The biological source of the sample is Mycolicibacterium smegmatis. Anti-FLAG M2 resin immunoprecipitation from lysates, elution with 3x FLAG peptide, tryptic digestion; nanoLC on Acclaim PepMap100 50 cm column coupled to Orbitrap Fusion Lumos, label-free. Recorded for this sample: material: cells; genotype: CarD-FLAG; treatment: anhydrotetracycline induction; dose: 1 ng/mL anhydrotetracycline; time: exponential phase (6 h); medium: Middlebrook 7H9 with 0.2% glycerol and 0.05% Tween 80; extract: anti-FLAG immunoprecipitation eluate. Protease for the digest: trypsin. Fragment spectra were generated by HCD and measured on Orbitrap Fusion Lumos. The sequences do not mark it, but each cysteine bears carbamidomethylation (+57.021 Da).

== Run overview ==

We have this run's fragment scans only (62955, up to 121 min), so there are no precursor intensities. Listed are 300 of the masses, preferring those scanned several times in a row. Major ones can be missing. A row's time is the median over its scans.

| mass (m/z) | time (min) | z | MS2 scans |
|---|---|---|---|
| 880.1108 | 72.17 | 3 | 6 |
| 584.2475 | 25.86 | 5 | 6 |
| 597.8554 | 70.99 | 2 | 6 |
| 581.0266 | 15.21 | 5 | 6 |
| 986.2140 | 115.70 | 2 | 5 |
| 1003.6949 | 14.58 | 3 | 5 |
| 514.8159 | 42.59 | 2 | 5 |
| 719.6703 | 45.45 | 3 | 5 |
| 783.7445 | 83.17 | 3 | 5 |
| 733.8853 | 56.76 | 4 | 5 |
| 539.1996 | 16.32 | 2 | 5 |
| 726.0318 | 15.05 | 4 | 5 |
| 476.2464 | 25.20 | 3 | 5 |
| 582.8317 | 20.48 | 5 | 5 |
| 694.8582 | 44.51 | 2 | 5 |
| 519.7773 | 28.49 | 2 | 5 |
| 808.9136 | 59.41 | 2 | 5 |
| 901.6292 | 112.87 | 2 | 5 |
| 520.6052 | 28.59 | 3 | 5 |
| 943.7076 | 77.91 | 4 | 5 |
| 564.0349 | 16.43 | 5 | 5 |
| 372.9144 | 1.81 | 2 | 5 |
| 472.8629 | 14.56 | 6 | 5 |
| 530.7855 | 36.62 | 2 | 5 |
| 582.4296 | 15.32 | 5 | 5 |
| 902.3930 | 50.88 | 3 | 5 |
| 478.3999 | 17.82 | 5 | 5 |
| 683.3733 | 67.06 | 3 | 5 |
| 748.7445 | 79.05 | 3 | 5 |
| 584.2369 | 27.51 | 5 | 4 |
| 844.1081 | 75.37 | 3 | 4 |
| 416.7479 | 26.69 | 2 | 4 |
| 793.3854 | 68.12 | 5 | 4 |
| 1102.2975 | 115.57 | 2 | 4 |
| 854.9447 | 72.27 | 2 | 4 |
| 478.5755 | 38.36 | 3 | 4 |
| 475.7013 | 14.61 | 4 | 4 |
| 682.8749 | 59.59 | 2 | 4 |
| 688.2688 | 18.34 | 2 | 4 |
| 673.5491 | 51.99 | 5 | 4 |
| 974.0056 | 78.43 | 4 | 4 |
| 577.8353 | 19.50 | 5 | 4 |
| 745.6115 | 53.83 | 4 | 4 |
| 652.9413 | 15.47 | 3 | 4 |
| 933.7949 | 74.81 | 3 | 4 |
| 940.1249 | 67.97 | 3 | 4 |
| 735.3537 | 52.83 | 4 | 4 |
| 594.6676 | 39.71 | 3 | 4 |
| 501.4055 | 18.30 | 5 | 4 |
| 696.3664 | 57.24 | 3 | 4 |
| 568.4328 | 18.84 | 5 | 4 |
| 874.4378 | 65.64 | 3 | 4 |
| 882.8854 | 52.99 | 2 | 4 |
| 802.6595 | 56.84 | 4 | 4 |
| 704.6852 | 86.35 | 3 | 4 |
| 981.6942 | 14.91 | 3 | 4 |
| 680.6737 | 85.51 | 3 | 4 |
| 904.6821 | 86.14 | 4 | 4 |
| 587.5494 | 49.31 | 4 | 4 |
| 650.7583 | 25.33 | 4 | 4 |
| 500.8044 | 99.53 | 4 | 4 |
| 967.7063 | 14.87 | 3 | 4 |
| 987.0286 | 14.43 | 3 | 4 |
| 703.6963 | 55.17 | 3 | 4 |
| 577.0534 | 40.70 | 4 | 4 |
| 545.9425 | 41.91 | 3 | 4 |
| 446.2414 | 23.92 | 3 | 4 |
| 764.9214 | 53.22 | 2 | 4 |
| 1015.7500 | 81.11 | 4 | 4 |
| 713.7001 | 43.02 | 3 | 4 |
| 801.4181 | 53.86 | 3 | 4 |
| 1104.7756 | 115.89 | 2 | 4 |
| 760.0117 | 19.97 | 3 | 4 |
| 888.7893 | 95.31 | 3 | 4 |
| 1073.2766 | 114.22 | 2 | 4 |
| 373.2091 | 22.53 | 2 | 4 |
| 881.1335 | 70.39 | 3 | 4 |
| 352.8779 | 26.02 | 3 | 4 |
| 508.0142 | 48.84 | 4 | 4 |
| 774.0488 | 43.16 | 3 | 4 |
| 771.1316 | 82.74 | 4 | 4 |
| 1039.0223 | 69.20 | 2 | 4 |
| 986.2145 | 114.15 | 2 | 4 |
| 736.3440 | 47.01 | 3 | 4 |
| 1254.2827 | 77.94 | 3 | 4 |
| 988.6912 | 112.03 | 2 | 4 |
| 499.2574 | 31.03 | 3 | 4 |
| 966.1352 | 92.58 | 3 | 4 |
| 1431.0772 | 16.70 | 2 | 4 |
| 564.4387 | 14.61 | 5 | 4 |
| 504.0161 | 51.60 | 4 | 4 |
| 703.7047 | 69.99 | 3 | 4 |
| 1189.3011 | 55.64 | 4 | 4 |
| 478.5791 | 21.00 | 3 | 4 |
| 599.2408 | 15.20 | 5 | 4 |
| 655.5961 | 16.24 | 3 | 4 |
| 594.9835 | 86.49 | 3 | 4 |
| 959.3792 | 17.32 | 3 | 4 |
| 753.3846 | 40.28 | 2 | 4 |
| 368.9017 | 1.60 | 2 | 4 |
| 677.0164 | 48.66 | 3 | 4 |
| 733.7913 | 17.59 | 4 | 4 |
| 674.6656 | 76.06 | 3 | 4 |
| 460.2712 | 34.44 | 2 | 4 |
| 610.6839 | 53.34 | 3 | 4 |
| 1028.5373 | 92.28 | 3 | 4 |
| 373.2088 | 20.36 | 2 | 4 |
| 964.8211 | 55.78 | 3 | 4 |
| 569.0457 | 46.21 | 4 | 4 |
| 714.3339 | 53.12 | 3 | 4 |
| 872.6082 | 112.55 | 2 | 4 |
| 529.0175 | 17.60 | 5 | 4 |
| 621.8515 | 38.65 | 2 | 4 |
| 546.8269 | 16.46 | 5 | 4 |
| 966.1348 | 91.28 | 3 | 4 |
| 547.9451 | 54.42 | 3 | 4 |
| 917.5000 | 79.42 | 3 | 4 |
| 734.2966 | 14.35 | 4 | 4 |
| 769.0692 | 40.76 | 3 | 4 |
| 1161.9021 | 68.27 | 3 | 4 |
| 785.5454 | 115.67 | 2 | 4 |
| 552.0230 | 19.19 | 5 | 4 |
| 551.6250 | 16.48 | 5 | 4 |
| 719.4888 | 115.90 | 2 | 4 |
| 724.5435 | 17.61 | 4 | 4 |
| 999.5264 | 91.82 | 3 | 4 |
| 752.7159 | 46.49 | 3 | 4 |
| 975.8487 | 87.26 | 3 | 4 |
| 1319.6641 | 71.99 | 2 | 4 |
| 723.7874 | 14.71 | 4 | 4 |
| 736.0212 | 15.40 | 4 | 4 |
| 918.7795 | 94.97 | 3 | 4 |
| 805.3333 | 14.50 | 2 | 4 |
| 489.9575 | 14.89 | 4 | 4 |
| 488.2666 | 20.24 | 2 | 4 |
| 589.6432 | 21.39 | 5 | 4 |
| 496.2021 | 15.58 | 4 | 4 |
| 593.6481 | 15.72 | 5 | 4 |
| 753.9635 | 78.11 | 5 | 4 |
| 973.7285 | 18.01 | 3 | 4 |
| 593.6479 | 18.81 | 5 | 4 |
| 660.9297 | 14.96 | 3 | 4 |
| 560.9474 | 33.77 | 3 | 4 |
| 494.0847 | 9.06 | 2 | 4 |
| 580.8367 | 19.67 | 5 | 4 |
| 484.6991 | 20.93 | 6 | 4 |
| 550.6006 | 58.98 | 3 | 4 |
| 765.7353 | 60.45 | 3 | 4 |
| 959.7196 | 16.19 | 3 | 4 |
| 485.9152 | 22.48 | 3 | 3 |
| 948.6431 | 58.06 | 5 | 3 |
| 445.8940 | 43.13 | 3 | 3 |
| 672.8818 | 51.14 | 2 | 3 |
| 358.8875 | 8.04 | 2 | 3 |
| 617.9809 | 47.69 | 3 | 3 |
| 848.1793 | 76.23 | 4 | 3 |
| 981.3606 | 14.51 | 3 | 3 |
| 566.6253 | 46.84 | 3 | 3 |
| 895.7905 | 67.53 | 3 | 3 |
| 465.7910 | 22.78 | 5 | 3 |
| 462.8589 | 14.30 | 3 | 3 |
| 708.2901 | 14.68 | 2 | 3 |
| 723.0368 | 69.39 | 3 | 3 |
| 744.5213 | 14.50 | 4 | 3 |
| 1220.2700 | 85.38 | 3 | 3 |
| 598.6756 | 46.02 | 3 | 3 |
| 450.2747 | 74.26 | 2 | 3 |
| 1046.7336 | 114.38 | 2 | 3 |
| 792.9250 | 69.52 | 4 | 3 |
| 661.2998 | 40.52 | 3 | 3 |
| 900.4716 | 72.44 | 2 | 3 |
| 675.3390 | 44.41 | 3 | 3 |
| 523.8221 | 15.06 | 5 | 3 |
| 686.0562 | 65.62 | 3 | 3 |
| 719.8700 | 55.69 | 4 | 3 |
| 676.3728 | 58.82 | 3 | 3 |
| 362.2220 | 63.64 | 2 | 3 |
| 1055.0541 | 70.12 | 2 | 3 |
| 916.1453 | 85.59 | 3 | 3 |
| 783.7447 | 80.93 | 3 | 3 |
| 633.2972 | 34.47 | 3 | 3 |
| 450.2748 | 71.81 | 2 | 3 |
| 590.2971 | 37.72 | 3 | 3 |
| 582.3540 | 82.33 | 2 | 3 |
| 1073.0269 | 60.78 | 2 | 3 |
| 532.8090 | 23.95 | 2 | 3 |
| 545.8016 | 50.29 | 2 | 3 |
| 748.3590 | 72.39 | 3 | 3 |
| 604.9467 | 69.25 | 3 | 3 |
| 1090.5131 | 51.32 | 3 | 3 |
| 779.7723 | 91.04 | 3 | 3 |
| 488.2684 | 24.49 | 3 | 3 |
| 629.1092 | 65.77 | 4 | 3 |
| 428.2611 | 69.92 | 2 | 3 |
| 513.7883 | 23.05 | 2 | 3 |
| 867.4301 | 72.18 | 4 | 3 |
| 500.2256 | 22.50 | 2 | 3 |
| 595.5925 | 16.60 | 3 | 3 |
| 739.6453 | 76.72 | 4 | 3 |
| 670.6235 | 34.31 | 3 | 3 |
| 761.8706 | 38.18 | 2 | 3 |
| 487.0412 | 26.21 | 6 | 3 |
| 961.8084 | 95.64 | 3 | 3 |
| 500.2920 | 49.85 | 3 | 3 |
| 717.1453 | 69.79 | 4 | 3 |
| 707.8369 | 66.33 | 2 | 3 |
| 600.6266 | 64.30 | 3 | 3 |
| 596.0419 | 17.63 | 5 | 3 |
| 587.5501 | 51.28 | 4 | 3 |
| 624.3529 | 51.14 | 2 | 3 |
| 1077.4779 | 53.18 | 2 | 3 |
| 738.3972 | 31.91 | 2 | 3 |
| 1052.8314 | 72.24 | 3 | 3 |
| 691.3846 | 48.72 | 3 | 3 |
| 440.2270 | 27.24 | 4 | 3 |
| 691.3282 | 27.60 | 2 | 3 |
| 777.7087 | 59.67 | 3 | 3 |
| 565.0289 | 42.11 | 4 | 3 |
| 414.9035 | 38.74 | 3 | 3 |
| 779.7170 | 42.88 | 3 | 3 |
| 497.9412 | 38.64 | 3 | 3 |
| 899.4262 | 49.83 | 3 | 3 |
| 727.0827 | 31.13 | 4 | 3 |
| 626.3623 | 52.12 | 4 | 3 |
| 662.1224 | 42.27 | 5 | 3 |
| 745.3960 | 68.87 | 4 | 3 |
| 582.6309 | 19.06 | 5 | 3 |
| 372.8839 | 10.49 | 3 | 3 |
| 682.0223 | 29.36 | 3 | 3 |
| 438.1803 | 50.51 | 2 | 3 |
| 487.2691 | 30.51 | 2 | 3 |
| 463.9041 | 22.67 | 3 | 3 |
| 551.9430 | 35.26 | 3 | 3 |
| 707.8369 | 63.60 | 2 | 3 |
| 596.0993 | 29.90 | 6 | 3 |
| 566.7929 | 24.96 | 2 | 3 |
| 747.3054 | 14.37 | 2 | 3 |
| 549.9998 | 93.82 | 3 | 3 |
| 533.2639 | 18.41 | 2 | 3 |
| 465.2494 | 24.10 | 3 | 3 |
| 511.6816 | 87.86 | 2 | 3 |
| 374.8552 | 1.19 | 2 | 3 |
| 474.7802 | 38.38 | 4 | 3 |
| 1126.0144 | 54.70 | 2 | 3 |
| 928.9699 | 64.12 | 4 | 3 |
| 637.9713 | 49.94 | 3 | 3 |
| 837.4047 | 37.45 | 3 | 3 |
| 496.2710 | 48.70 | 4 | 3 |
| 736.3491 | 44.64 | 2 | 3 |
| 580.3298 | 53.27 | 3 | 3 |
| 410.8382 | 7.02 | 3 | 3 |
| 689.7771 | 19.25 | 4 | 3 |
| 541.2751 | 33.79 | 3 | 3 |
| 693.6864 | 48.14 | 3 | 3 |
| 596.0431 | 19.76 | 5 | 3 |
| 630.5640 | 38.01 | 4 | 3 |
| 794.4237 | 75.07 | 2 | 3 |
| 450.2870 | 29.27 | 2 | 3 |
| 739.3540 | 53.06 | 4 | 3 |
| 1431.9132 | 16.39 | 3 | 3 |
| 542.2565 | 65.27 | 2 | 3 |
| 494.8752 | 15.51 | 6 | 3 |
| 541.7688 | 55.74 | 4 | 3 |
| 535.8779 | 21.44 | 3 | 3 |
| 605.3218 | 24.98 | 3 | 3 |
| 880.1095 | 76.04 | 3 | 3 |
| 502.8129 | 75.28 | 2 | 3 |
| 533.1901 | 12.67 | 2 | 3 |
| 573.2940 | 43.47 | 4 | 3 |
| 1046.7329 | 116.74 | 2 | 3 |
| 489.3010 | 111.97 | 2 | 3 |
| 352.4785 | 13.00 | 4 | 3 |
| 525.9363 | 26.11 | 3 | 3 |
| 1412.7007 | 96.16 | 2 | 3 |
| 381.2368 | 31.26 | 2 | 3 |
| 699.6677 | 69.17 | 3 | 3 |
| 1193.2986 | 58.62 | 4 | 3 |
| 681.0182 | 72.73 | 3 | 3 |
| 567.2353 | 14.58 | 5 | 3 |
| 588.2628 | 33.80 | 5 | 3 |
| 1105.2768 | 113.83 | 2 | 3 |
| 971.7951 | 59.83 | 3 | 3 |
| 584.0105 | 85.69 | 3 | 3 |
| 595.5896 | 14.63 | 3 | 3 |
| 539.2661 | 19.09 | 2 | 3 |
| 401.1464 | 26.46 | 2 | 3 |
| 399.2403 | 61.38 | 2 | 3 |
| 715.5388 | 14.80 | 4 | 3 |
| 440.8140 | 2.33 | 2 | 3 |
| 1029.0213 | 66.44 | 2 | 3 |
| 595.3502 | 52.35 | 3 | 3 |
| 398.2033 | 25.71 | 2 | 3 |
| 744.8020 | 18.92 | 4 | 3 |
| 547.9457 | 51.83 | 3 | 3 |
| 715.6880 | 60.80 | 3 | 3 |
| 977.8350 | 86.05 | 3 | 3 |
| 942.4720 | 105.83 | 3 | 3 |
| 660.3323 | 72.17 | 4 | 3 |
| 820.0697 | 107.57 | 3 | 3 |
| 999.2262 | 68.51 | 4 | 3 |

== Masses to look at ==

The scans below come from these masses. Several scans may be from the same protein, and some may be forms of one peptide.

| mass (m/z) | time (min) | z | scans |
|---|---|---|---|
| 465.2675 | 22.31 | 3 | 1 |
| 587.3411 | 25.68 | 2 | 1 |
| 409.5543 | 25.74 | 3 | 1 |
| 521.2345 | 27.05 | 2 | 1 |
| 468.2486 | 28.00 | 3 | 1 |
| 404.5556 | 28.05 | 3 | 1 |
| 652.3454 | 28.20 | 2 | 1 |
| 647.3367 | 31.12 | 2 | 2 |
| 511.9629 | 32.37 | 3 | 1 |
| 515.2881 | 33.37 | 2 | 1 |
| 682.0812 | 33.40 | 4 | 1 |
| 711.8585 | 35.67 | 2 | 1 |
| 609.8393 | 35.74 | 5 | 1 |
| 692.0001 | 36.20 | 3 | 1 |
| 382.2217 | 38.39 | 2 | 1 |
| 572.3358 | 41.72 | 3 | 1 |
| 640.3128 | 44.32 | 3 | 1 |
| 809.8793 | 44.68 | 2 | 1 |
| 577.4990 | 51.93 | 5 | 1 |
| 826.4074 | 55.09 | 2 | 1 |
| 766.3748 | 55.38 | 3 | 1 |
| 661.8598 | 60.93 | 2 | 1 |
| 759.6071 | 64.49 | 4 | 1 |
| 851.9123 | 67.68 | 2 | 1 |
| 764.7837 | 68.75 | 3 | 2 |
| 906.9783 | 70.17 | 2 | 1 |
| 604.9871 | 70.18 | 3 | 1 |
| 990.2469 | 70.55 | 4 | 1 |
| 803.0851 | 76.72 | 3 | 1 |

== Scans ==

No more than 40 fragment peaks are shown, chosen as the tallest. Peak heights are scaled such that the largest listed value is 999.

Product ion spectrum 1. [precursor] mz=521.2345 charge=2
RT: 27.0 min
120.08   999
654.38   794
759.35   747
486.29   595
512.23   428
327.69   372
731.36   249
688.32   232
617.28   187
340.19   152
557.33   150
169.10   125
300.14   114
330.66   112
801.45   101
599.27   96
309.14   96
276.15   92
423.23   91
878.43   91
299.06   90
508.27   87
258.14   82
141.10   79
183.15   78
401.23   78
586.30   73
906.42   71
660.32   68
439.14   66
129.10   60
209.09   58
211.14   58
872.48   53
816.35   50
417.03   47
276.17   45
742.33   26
Matched peaks:
m/z 276.17: y2 +TR
m/z 423.23: y3 +F
m/z 586.30: y4 +Y
m/z 816.35: y6 +DD
m/z 209.09: b2-NH3
m/z 439.14: b4-NH3
m/z 512.23: p-H2O 2+
m/z 120.08: imm(F)
Rank 1: QPDDYFTR
ID confidence: high, 98%
From: Alkyl hydroperoxide reductase C (MSMEG_4891, A0R1V9)
Likely interfering peptide: CRVNSAAFPAPIEK/3 at m/z 520.60, with y2 276.15, y4 486.29, y5 557.33, b5 617.28, y6 654.38, b6 688.32, b7 759.35, y7 801.45, y8 872.48, b8 906.42

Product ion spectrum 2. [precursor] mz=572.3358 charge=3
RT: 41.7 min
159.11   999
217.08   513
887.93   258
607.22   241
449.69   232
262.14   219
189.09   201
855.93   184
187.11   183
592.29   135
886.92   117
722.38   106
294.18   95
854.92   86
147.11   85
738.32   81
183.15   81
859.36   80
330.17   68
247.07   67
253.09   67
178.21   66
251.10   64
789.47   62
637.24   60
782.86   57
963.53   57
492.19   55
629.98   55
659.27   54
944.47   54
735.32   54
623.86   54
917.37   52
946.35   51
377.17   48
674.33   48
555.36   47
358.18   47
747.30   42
Matched peaks:
m/z 555.36: y5
m/z 789.47: y7 +PH
m/z 963.53: y9 +SS
m/z 623.86: y12 2+ +AVI
Rank 1: AVNAIAVISSPHPVALR
ID confidence: fairly high, 90%
From: Epoxide hydrolase EphE (ephE, I7FMD4)

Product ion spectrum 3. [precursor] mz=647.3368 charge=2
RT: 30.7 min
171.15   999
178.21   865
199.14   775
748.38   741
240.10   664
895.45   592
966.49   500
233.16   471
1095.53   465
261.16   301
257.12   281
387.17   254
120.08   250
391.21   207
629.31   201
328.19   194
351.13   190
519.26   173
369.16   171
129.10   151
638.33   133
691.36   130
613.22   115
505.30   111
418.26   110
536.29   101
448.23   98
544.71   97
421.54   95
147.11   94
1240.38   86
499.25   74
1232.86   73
Matched peaks: nothing assigned
Rank 1: unassigned

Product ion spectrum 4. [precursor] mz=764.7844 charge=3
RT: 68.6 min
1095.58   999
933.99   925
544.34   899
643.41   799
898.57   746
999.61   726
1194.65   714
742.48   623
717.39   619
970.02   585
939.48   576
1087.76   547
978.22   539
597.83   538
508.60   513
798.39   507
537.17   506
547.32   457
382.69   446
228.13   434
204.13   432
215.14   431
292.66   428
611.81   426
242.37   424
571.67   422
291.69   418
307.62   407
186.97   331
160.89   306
Matched peaks:
m/z 204.13: y2 +GK
m/z 544.34: y6
m/z 643.41: y7 +V
m/z 742.48: y8 +V
m/z 898.57: y10 +GV
m/z 999.61: y11 +T
m/z 1095.58: b10
m/z 1194.65: b11 +V
m/z 597.83: b11 2+
m/z 717.39: b14-H2O 2+
m/z 228.13: internal VGA
Rank 1: LVLGVHYPTDVVTGVVVGALVGK
ID confidence: fairly high, 90%
From: Decaprenylphosphoryl-5-phosphoribose phosphatase (MSMEG_6402, A0R627)

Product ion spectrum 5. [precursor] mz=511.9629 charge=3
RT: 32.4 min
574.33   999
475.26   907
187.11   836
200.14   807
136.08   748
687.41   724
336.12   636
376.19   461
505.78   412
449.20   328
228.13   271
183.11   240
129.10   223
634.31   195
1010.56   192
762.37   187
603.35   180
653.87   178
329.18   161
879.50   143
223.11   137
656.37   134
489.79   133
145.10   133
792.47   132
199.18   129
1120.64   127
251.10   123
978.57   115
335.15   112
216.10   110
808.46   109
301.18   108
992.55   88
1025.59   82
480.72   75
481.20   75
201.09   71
Matched peaks:
m/z 187.11: y2 +PA
m/z 808.46: y8
m/z 879.50: y9 +A
m/z 978.57: y10 +V
m/z 489.79: y10 2+
m/z 603.35: y13 2+ +GGI
m/z 653.87: y14 2+ +T
m/z 228.13: b2 +NL
m/z 329.18: b3 +T
m/z 200.14: a2
m/z 301.18: a3
m/z 216.10: internal TGG
Rank 1: NLTGGIVALHAATKPA
ID confidence: fairly high, 90%
From: Demethylmenaquinone methyltransferase (menG, A0QRH1)

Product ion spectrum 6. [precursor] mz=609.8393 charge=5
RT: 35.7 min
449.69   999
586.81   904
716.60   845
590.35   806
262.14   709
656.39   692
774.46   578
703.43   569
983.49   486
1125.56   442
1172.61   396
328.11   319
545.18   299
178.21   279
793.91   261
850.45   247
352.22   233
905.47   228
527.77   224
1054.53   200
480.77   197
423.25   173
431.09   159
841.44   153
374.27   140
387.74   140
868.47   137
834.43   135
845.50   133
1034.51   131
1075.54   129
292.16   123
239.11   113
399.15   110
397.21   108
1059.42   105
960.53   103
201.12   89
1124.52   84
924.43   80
Matched peaks: nothing assigned
Rank 1: no confident match

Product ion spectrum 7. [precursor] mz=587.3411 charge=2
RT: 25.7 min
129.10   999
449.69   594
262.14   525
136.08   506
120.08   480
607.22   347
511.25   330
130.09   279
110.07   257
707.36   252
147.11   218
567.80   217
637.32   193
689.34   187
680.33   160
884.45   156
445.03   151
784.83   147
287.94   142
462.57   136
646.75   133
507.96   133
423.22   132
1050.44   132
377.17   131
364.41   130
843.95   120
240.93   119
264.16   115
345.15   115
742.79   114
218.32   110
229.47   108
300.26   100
Matched peaks: nothing assigned
Rank 1: none found

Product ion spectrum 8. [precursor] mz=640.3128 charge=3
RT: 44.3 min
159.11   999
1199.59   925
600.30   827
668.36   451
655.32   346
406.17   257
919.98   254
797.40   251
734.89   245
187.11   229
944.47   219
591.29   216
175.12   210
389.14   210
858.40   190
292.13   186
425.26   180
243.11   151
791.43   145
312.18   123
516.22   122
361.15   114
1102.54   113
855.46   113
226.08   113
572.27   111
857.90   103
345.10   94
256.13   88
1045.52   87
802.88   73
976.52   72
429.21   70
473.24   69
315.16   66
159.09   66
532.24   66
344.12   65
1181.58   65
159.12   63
Matched peaks:
m/z 175.12: y1 +R
m/z 312.18: y2 +H
m/z 425.26: y3 +L
m/z 668.36: y5 +GW
m/z 797.40: y6 +E
m/z 944.47: y7 +F
m/z 1045.52: y8 +T
m/z 1102.54: y9 +G
m/z 1199.59: y10 +P
m/z 600.30: y10 2+
m/z 802.88: y13 2+ +NYQ
m/z 187.11: b2 +SV
m/z 315.16: b3 +Q
m/z 429.21: b4 +N
m/z 1181.58: y10-H2O
m/z 591.29: y10-H2O 2+
m/z 655.32: y11-H2O 2+
m/z 857.90: y14-H2O 2+
m/z 858.40: y14-NH3 2+
m/z 159.11: a2
m/z 243.11: internal QN
m/z 256.13: internal PGT
m/z 292.13: internal YQ
m/z 406.17: internal QNY
m/z 532.24: internal PGTFE
m/z 159.09: imm(W)
Rank 1: SVQNYQPGTFEGWLHR
ID confidence: high, 99%
From: ECF RNA polymerase sigma factor SigE (sigE, A0R2D4)

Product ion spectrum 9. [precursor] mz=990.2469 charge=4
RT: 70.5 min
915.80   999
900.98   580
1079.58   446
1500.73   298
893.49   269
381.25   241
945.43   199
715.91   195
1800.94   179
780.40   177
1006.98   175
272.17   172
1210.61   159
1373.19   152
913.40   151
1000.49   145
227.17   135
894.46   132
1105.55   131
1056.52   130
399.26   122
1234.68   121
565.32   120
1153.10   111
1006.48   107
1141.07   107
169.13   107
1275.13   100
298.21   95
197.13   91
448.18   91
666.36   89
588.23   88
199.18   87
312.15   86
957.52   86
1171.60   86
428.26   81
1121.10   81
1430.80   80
Matched peaks:
m/z 913.40: y7
m/z 1006.48: y18 2+
m/z 1105.55: y20 2+ +VV
m/z 1141.07: y21 2+ +A
m/z 1000.49: y27 3+
m/z 298.21: b3 +ALL
m/z 399.26: b4 +T
m/z 381.25: b4-H2O
m/z 1006.98: y18 2+ 13C
Rank 1: ALLTIGDQFPEYDLTAVVGGDLSKVDAKQPDDYFTR
ID confidence: low, 60%
From: Alkyl hydroperoxide reductase C (MSMEG_4891, A0R1V9), if the peptide is right
Likely interfering peptide: ILPVEDM[Oxidation]PFLPDGTPVDIILNTHGVPR/3 at m/z 991.19, with b2 227.17, y2 272.17, y4 428.26, y5 565.32, y6 666.36, y7 780.40, y8 893.49, b10 1171.60, y11 1234.68, y13 1430.80, y17 1800.94

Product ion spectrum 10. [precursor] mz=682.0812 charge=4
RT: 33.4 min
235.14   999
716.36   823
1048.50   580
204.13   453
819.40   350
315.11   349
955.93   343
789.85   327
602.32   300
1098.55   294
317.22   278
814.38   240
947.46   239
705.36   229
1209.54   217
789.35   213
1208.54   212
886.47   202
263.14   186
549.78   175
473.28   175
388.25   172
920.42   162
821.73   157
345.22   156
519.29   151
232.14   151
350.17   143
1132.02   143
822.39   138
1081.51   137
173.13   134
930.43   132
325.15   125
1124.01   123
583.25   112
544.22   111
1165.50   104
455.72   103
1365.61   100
Matched peaks:
m/z 232.14: y2 +GR
m/z 345.22: y3 +L
m/z 473.28: y4 +Q
m/z 602.32: y5 +E
m/z 716.36: y6 +N
m/z 886.47: y8 +AV
m/z 1098.55: y10 +PD
m/z 549.78: y10 2+
m/z 1132.02: y21 2+
m/z 821.73: y23 3+ +SI
m/z 263.14: b2 +YV
m/z 350.17: b3 +S
m/z 814.38: b15 2+
m/z 920.42: b17 2+ +PD
m/z 955.93: b18 2+ +A
m/z 235.14: a2
Rank 1: YVSITGAGHFAHEEQPDAVNEQLGR
ID confidence: high, 99%
From: Epoxide hydrolase EphE (ephE, I7FMD4)

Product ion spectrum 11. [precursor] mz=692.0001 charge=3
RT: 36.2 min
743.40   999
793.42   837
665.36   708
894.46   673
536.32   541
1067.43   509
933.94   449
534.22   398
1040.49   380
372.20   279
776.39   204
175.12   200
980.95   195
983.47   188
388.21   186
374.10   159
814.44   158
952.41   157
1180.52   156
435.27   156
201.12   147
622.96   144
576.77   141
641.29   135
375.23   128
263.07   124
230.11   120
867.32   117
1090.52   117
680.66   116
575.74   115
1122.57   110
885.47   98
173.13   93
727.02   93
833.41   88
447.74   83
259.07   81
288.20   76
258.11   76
Matched peaks:
m/z 175.12: y1 +R
m/z 288.20: y2 +I
m/z 435.27: y3 +F
m/z 536.32: y4 +T
m/z 665.36: y5 +E
m/z 793.42: y6 +Q
m/z 894.46: y7 +T
m/z 447.74: y7 2+
m/z 1122.57: y9 +DL
m/z 980.95: y17 2+
m/z 201.12: b2 +LS
m/z 952.41: b9
m/z 1067.43: b10 +D
m/z 534.22: b10 2+
m/z 1180.52: b11 +L
m/z 641.29: b12 2+ +T
m/z 776.39: y6-NH3
m/z 388.21: y6-H2O 2+
m/z 173.13: a2
m/z 230.11: internal TQ
m/z 258.11: internal QE
Rank 1: LSGNQHDAEDLTQETFIR
ID confidence: high, 99%
From: ECF RNA polymerase sigma factor SigE (sigE, A0R2D4)
Likely interfering peptide: KNHEEEMLALRGQTGGDVNVEM[Oxidation]DAAPGVDLSR/5 at m/z 691.73, with y3 375.23, y7 743.40, y8 814.44, y9 885.47

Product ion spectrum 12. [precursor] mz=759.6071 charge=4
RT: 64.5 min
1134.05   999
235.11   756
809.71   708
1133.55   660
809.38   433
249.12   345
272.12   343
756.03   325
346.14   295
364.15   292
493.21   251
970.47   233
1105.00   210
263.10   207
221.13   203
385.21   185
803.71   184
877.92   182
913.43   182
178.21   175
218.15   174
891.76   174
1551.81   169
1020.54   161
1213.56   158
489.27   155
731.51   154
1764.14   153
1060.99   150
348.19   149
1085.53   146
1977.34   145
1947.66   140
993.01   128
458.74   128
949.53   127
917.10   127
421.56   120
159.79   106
Matched peaks:
m/z 218.15: y2 +AK
m/z 489.27: y4 +RD
m/z 877.92: y15 2+
m/z 913.43: y16 2+ +A
m/z 1133.55: y20 2+
m/z 756.03: y20 3+
m/z 1213.56: y21 2+ +C
m/z 809.38: y21 3+
m/z 263.10: b2 +DF
m/z 364.15: b3 +T
m/z 346.14: b3-H2O
m/z 493.21: b4-H2O
m/z 235.11: a2
m/z 221.13: internal FT-CO
m/z 249.12: internal FT
m/z 348.19: internal TFV
m/z 385.21: internal EIAA
m/z 809.71: y21 3+ 13C
m/z 1134.05: y20 2+ 13C
Rank 1: DFTFVCPTEIAAFGKLNEDFEDRDAK
ID confidence: fairly high, 90%
From: Alkyl hydroperoxide reductase C (MSMEG_4891, A0R1V9)

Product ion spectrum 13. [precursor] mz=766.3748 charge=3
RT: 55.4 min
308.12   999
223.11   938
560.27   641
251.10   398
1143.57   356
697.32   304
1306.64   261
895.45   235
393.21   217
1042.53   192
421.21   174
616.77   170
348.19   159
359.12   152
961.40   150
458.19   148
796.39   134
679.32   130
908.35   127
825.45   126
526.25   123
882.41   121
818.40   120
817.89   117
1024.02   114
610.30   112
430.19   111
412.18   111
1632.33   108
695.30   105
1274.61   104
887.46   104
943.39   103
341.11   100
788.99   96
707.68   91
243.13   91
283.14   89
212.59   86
Matched peaks:
m/z 348.19: y3 +SNK
m/z 560.27: y5 +PD
m/z 697.32: y6 +H
m/z 796.39: y7 +V
m/z 895.45: y8 +V
m/z 1042.53: y9 +F
m/z 1143.57: y10 +T
m/z 1306.64: y11 +Y
m/z 817.89: y14 2+ +DNV
m/z 882.41: y15 2+ +E
m/z 1024.02: y18 2+ +GLI
m/z 251.10: b2 +SY
m/z 308.12: b3 +G
m/z 421.21: b4 +L
m/z 223.11: a2
m/z 393.21: a4
m/z 243.13: internal IE
m/z 341.11: internal EDN-H2O
m/z 359.12: internal EDN
m/z 458.19: internal EDNV
Rank 1: SYGLIEDNVYTFVVHPDSNK
ID confidence: high, 99%
From: Large ribosomal subunit protein uL23 (rplW, A0QSD3)

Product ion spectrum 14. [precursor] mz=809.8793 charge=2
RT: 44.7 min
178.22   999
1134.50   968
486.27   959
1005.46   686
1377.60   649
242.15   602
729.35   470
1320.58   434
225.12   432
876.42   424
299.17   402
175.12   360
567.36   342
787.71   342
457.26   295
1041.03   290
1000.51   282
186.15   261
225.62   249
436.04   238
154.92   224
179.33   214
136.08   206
Matched peaks:
m/z 175.12: y1 +R
m/z 486.27: y4 +PVD
m/z 729.35: y6 +NE
m/z 876.42: y7 +F
m/z 1005.46: y8 +E
m/z 1134.50: y9 +E
m/z 1320.58: y10 +W
m/z 1377.60: y11 +G
m/z 242.15: b2 +LQ
m/z 299.17: b3 +G
m/z 225.12: b2-NH3
Rank 1: LQGWEEFNEPVDR
ID confidence: high, 99%
From: Methoxy mycolic acid synthase 1 (MSMEG_0913, A0QQX8)

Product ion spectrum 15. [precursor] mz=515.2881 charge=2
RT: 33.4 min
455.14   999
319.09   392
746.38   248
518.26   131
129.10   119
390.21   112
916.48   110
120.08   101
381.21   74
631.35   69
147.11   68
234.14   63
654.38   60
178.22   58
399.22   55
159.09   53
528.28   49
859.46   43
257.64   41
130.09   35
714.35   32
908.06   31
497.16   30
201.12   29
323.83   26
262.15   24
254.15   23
Matched peaks:
m/z 390.21: y4
m/z 518.26: y5 +Q
m/z 631.35: y6 +L
m/z 746.38: y7 +D
m/z 859.46: y8 +I
m/z 916.48: y9 +G
m/z 399.22: b4
m/z 381.21: b4-H2O
Rank 1: LGIDLQGGTR
ID confidence: high, 99%
From: Protein translocase subunit SecD (secD, A0QWJ2)

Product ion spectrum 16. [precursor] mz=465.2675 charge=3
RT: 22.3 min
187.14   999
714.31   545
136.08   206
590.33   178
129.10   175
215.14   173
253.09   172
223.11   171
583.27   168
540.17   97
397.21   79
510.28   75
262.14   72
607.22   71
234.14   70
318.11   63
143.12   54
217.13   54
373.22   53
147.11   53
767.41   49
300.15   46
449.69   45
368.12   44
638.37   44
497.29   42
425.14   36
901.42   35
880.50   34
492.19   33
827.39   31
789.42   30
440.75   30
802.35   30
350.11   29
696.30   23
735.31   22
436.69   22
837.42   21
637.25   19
Matched peaks:
m/z 373.22: y3 +PTR
m/z 510.28: y4 +H
m/z 638.37: y5 +K
m/z 767.41: y6 +E
m/z 880.50: y7 +L
m/z 440.75: y7 2+
m/z 497.29: y8 2+ +L
m/z 590.33: y10 2+ +GE
m/z 215.14: b2 +TI
m/z 187.14: a2
m/z 300.15: internal IGE
Rank 1: TIGELLEKHPTR
ID confidence: fairly high, 90%
From: Large ribosomal subunit protein uL13 (rplM, A0QSP8)

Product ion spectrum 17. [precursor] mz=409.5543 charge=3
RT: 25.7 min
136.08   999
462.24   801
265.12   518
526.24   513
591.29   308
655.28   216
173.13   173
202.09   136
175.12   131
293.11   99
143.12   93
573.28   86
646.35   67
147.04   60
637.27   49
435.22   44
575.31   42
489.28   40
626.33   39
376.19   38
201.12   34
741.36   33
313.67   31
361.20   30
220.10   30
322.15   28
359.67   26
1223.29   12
Matched peaks:
m/z 175.12: y1 +R
m/z 376.19: y4 +SGG
m/z 489.28: y5 +L
m/z 626.33: y6 +H
m/z 313.67: y6 2+
m/z 741.36: y7 +D
m/z 201.12: b2 +SI
m/z 173.13: a2
Rank 1: SIATLDHLSGGR
ID confidence: fairly high, 90%
From: Luciferase-like domain-containing protein (MSMEG_5520, A0R3L9)

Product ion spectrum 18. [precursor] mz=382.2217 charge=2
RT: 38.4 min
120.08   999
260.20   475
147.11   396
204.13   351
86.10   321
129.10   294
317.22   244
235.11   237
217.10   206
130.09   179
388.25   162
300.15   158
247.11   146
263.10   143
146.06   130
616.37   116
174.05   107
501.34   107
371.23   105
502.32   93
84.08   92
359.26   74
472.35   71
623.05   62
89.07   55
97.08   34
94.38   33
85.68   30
Matched peaks:
m/z 147.11: y1 +K
m/z 204.13: y2 +G
m/z 317.22: y3 +L
m/z 388.25: y4 +A
m/z 501.34: y5 +L
m/z 616.37: y6 +D
m/z 263.10: b2 +FD
m/z 129.10: y1-H2O
m/z 130.09: y1-NH3
m/z 371.23: y4-NH3
m/z 235.11: a2
m/z 300.15: internal DLA
m/z 84.08: imm(K-NH3)
m/z 86.10: imm(L/I)
m/z 120.08: imm(F)
Rank 1: FDLALGK
ID confidence: high, 99%
From: Methoxy mycolic acid synthase 1 (MSMEG_0913, A0QQX8)

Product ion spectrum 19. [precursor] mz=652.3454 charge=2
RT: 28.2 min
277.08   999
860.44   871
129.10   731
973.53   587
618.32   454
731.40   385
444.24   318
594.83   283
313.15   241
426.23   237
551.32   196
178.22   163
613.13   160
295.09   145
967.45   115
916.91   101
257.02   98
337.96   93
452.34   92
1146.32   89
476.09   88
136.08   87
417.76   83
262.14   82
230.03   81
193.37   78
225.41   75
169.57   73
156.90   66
Matched peaks:
m/z 860.44: y7
Rank 1: KQWDTRAEIR as its M+1 isotope
ID confidence: very low, 25%
Close rivals: KQ[Deamidated]WDTRAEIR (very low, 10%)
The 1 Da shift has two readings: isotope or deamidation.
From: MarR family regulatory protein (MSMEI_0182, I7FCM9), if the peptide is right

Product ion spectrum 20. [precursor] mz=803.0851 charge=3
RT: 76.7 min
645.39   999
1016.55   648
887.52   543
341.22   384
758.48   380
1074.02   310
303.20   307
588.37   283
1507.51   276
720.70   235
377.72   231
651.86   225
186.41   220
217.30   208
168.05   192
Matched peaks:
m/z 303.20: y3 +GVK
m/z 588.37: y6 +ATL
m/z 645.39: y7 +G
m/z 758.48: y8 +I
m/z 887.52: y9 +E
m/z 1016.55: y10 +E
m/z 341.22: b4
Rank 1: AAVVLCDIEGLSYEEIGATLGVK
ID confidence: fairly high, 90%
From: ECF RNA polymerase sigma factor SigE (sigE, A0R2D4)

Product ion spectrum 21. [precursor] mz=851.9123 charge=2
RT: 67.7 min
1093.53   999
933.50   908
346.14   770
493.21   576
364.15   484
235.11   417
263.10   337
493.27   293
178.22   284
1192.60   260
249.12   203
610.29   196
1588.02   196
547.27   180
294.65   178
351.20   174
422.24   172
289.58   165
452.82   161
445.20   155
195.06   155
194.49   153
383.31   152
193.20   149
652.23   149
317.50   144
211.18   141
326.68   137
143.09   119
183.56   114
Against scan 12, this peptide measures about 1332.59 Da lighter. The peaks in common include that scan's b2 and b3. Moved by the same mass, divided by the ion's charge: scan 12's y21 2+ to 547.27 (y10 2+ here).
Matched peaks:
m/z 351.20: y3 +FGK
m/z 422.24: y4 +A
m/z 493.27: y5 +A
m/z 933.50: y9
m/z 1093.53: y10 +C
m/z 547.27: y10 2+
m/z 1192.60: y11 +V
m/z 263.10: b2 +DF
m/z 364.15: b3 +T
m/z 610.29: b5 +FV
m/z 346.14: b3-H2O
m/z 493.21: b4-H2O
m/z 235.11: a2
m/z 249.12: internal FT
Rank 1: DFTFVCPTEIAAFGK
ID confidence: high, 99%
From: Alkyl hydroperoxide reductase C (MSMEG_4891, A0R1V9)

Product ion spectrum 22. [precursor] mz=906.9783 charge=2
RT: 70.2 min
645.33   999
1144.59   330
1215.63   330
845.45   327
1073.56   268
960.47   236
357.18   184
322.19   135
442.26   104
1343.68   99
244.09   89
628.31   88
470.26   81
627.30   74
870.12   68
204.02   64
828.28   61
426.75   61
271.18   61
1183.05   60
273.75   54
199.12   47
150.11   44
Matched peaks:
m/z 322.19: y2 +FR
m/z 645.33: y5 +PPE
m/z 845.45: y7 +SL
m/z 960.47: y8 +D
m/z 1073.56: y9 +L
m/z 1144.59: y10 +A
m/z 1215.63: y11 +A
m/z 1343.68: y12 +Q
m/z 357.18: b4
m/z 470.26: b5 +L
m/z 628.31: y5-NH3
m/z 442.26: a5
m/z 244.09: internal GAD
Rank 1: LGADLQAALDSLPPEFR
ID confidence: high, 99%
From: ECF RNA polymerase sigma factor SigE (sigE, A0R2D4)

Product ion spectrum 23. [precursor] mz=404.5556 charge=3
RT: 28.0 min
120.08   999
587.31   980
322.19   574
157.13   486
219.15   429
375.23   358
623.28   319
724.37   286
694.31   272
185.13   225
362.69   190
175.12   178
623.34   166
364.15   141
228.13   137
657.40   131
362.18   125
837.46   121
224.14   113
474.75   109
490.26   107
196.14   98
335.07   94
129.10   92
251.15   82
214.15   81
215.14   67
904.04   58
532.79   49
Matched peaks:
m/z 175.12: y1 +R
m/z 375.23: y3 +SL
m/z 490.26: y4 +D
m/z 587.31: y5 +P
m/z 724.37: y6 +H
m/z 362.69: y6 2+
m/z 837.46: y7 +L
m/z 532.79: y9 2+ +VQ
m/z 474.75: y8-NH3 2+
m/z 219.15: a2
m/z 228.13: internal VQ
m/z 251.15: internal LH
m/z 120.08: imm(F)
Rank 1: FVQLHPDSLR
ID confidence: high, 99%
From: Uncharacterized protein (MSMEI_1224, I7F7Y9)

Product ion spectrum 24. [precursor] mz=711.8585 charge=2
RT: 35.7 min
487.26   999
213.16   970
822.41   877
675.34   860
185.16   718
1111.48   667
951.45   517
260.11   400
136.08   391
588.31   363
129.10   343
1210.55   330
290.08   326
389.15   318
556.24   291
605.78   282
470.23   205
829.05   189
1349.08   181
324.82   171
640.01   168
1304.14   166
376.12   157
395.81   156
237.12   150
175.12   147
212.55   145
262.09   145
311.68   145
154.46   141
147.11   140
Matched peaks:
m/z 175.12: y1 +R
m/z 487.26: y4 +PTN
m/z 588.31: y5 +T
m/z 675.34: y6 +S
m/z 822.41: y7 +F
m/z 951.45: y8 +E
m/z 1111.48: y9 +C
m/z 556.24: y9 2+
m/z 1210.55: y10 +V
m/z 605.78: y10 2+
m/z 213.16: b2 +LV
m/z 470.23: y4-NH3
m/z 185.16: a2
m/z 260.11: internal VC
m/z 262.09: internal CE-CO
m/z 290.08: internal CE
m/z 389.15: internal VCE
Rank 1: LVVCEFSTPTNR
ID confidence: high, 99%
From: Demethylmenaquinone methyltransferase (menG, A0QRH1)

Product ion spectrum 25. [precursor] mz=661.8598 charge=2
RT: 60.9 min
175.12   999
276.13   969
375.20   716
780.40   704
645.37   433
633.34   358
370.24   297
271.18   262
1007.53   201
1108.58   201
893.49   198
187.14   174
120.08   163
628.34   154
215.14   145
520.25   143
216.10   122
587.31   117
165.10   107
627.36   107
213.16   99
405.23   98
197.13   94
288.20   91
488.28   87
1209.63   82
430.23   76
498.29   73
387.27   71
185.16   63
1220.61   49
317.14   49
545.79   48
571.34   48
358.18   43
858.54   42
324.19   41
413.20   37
Matched peaks:
m/z 175.12: y1 +R
m/z 405.23: y3 +MV
m/z 520.25: y4 +D
m/z 633.34: y5 +L
m/z 780.40: y6 +F
m/z 893.49: y7 +L
m/z 1007.53: y8 +N
m/z 1108.58: y9 +T
m/z 1209.63: y10 +T
m/z 215.14: b2 +IT
m/z 430.23: b4 +TN
m/z 545.79: y9-H2O 2+
m/z 197.13: b2-H2O
m/z 413.20: b4-NH3
m/z 187.14: a2
m/z 216.10: internal TN
m/z 317.14: internal TTN
m/z 375.20: internal NLF
m/z 488.28: internal NLFL
m/z 120.08: imm(F)
Rank 1: ITTNLFLDMVR
ID confidence: high, 99%
From: ECF RNA polymerase sigma factor SigE (sigE, A0R2D4)

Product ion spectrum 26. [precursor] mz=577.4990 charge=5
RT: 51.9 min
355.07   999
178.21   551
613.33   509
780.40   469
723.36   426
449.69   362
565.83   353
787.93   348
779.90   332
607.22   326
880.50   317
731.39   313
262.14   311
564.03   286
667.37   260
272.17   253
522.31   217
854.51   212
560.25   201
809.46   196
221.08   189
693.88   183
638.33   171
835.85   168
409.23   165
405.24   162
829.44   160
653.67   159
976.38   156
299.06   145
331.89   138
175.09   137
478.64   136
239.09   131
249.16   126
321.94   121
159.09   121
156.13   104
Matched peaks:
m/z 272.17: y2 +PR
m/z 409.23: y3 +H
m/z 522.31: y4 +L
m/z 809.46: y7 +TSV
m/z 405.24: y7 2+
m/z 880.50: y8 +A
m/z 638.33: b7
m/z 723.36: b16 2+
m/z 779.90: b17 2+ +L
m/z 829.44: b18 2+ +V
m/z 159.09: imm(W)
m/z 780.40: b17 2+ 13C
Rank 1: ALGHTSATLVGHADGGLVCWATSVLHPR
ID confidence: fairly high, 90%
From: Epoxide hydrolase EphE (ephE, I7FMD4)

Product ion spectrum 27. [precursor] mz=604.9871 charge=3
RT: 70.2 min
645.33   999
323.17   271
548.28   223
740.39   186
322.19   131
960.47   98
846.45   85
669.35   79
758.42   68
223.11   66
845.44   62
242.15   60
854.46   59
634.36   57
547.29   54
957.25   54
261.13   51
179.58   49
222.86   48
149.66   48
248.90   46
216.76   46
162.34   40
Same neutral mass as scan 22, at another charge and at about the same time. Recurring here: that scan's y2, y5, y7 and y8.
Matched peaks:
m/z 322.19: y2 +FR
m/z 548.28: y4 +PE
m/z 645.33: y5 +P
m/z 323.17: y5 2+
m/z 758.42: y6 +L
m/z 845.44: y7 +S
m/z 960.47: y8 +D
m/z 242.15: b3 +LGA
m/z 669.35: b7
m/z 740.39: b8 +A
Rank 1: LGADLQAALDSLPPEFR
ID confidence: high, 99%
From: ECF RNA polymerase sigma factor SigE (sigE, A0R2D4)

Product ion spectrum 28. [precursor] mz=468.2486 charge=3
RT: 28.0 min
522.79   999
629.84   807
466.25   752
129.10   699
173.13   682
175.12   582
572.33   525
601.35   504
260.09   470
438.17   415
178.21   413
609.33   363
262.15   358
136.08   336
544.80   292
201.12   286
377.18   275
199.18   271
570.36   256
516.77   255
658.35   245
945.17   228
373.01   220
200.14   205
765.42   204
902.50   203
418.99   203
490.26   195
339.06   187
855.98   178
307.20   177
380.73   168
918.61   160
Matched peaks:
m/z 175.12: y1 +R
m/z 466.25: y8 2+
m/z 522.79: y9 2+ +L
m/z 572.33: y10 2+ +V
m/z 629.84: y11 2+ +D
m/z 658.35: y12 2+ +G
m/z 260.09: b3 +SGD
Rank 1: SGDVLGDRVTIDR
ID confidence: high, 99%
From: Uncharacterized protein (MSMEI_1224, I7F7Y9)

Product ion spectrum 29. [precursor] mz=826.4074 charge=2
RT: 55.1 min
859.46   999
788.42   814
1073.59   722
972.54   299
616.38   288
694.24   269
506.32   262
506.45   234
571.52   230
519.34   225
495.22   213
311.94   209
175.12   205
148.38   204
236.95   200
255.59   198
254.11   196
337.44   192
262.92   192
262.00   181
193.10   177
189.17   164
Matched peaks:
m/z 175.12: y1 +R
m/z 616.38: y6
m/z 788.42: y8 +GD
m/z 859.46: y9 +A
m/z 972.54: y10 +L
m/z 1073.59: y11 +T
m/z 193.10: a2
Rank 1: GYDGWTLAGDTAGLVR
ID confidence: fairly high, 90%
From: Epoxide hydrolase EphE (ephE, I7FMD4)

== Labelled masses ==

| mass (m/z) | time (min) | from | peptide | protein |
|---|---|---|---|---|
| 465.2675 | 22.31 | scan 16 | TIGELLEKHPTR | rplM |
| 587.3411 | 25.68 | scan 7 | unassigned | - |
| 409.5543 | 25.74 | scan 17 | SIATLDHLSGGR | Luciferase-like domain-containing protein (A0R3L9) |
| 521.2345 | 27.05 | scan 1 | QPDDYFTR | MSMEG_4891 |
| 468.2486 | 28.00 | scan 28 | SGDVLGDRVTIDR | Uncharacterized protein (I7F7Y9) |
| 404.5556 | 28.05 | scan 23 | FVQLHPDSLR | Uncharacterized protein (I7F7Y9) |
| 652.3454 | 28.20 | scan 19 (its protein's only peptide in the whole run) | KQWDTRAEIR as its M+1 isotope (only a guess) | MarR family regulatory protein (I7FCM9), if the peptide is right (rests on one peptide) |
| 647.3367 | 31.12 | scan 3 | unassigned | - |
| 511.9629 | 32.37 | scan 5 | NLTGGIVALHAATKPA | menG |
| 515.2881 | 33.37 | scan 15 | LGIDLQGGTR | secD |
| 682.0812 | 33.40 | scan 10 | YVSITGAGHFAHEEQPDAVNEQLGR | ephE |
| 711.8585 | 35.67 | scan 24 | LVVCEFSTPTNR | menG |
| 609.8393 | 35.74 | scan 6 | unassigned | - |
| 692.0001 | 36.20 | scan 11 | LSGNQHDAEDLTQETFIR | sigE |
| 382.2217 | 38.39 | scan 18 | FDLALGK | Methoxy mycolic acid synthase 1 (A0QQX8) |
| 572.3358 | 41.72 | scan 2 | AVNAIAVISSPHPVALR | ephE |
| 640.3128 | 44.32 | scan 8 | SVQNYQPGTFEGWLHR | sigE |
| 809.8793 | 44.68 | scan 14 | LQGWEEFNEPVDR | Methoxy mycolic acid synthase 1 (A0QQX8) |
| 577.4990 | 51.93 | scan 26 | ALGHTSATLVGHADGGLVCWATSVLHPR | ephE |
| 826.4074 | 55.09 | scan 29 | GYDGWTLAGDTAGLVR | ephE |
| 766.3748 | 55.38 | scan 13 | SYGLIEDNVYTFVVHPDSNK | rplW |
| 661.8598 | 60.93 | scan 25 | ITTNLFLDMVR | sigE |
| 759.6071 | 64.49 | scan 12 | DFTFVCPTEIAAFGKLNEDFEDRDAK | MSMEG_4891 |
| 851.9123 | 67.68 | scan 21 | DFTFVCPTEIAAFGK | MSMEG_4891 |
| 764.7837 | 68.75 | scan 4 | LVLGVHYPTDVVTGVVVGALVGK | MSMEG_6402 |
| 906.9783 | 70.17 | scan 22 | LGADLQAALDSLPPEFR | sigE |
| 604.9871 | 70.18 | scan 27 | LGADLQAALDSLPPEFR | sigE |
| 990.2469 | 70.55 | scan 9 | ALLTIGDQFPEYDLTAVVGGDLSKVDAKQPDDYFTR (uncertain) | MSMEG_4891, if the peptide is right |
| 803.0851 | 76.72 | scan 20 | AAVVLCDIEGLSYEEIGATLGVK | sigE |

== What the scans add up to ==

- Scans 1, 12 and 21: 3 peptides of Alkyl hydroperoxide reductase C (MSMEG_4891, A0R1V9). These scans cover residues 30-37 and 56-81 of its 195 residues. Scan 9 may belong here too.
- Scans 2, 10, 26 and 29: 4 peptides of Epoxide hydrolase EphE (ephE, I7FMD4). These scans cover residues 90-150 and 285-309 of its 316 residues.
- Scans 5 and 24: 2 peptides of Demethylmenaquinone methyltransferase (menG, A0QRH1). These scans cover residues 143-154 and 214-229 of its 229 residues.
- Scans 8, 11, 20, 22, 25 and 27: 5 peptides of ECF RNA polymerase sigma factor SigE (sigE, A0R2D4). These scans cover residues 108-125, 129-155 and 188-227 of its 257 residues.
- Scans 14 and 18: 2 peptides of Methoxy mycolic acid synthase 1 (MSMEG_0913, A0QQX8). These scans cover residues 56-62 and 123-135 of its 290 residues.
- Scans 23 and 28: 2 peptides of Uncharacterized protein (MSMEI_1224, I7F7Y9). These scans cover residues 93-102 and 186-198 of its 455 residues.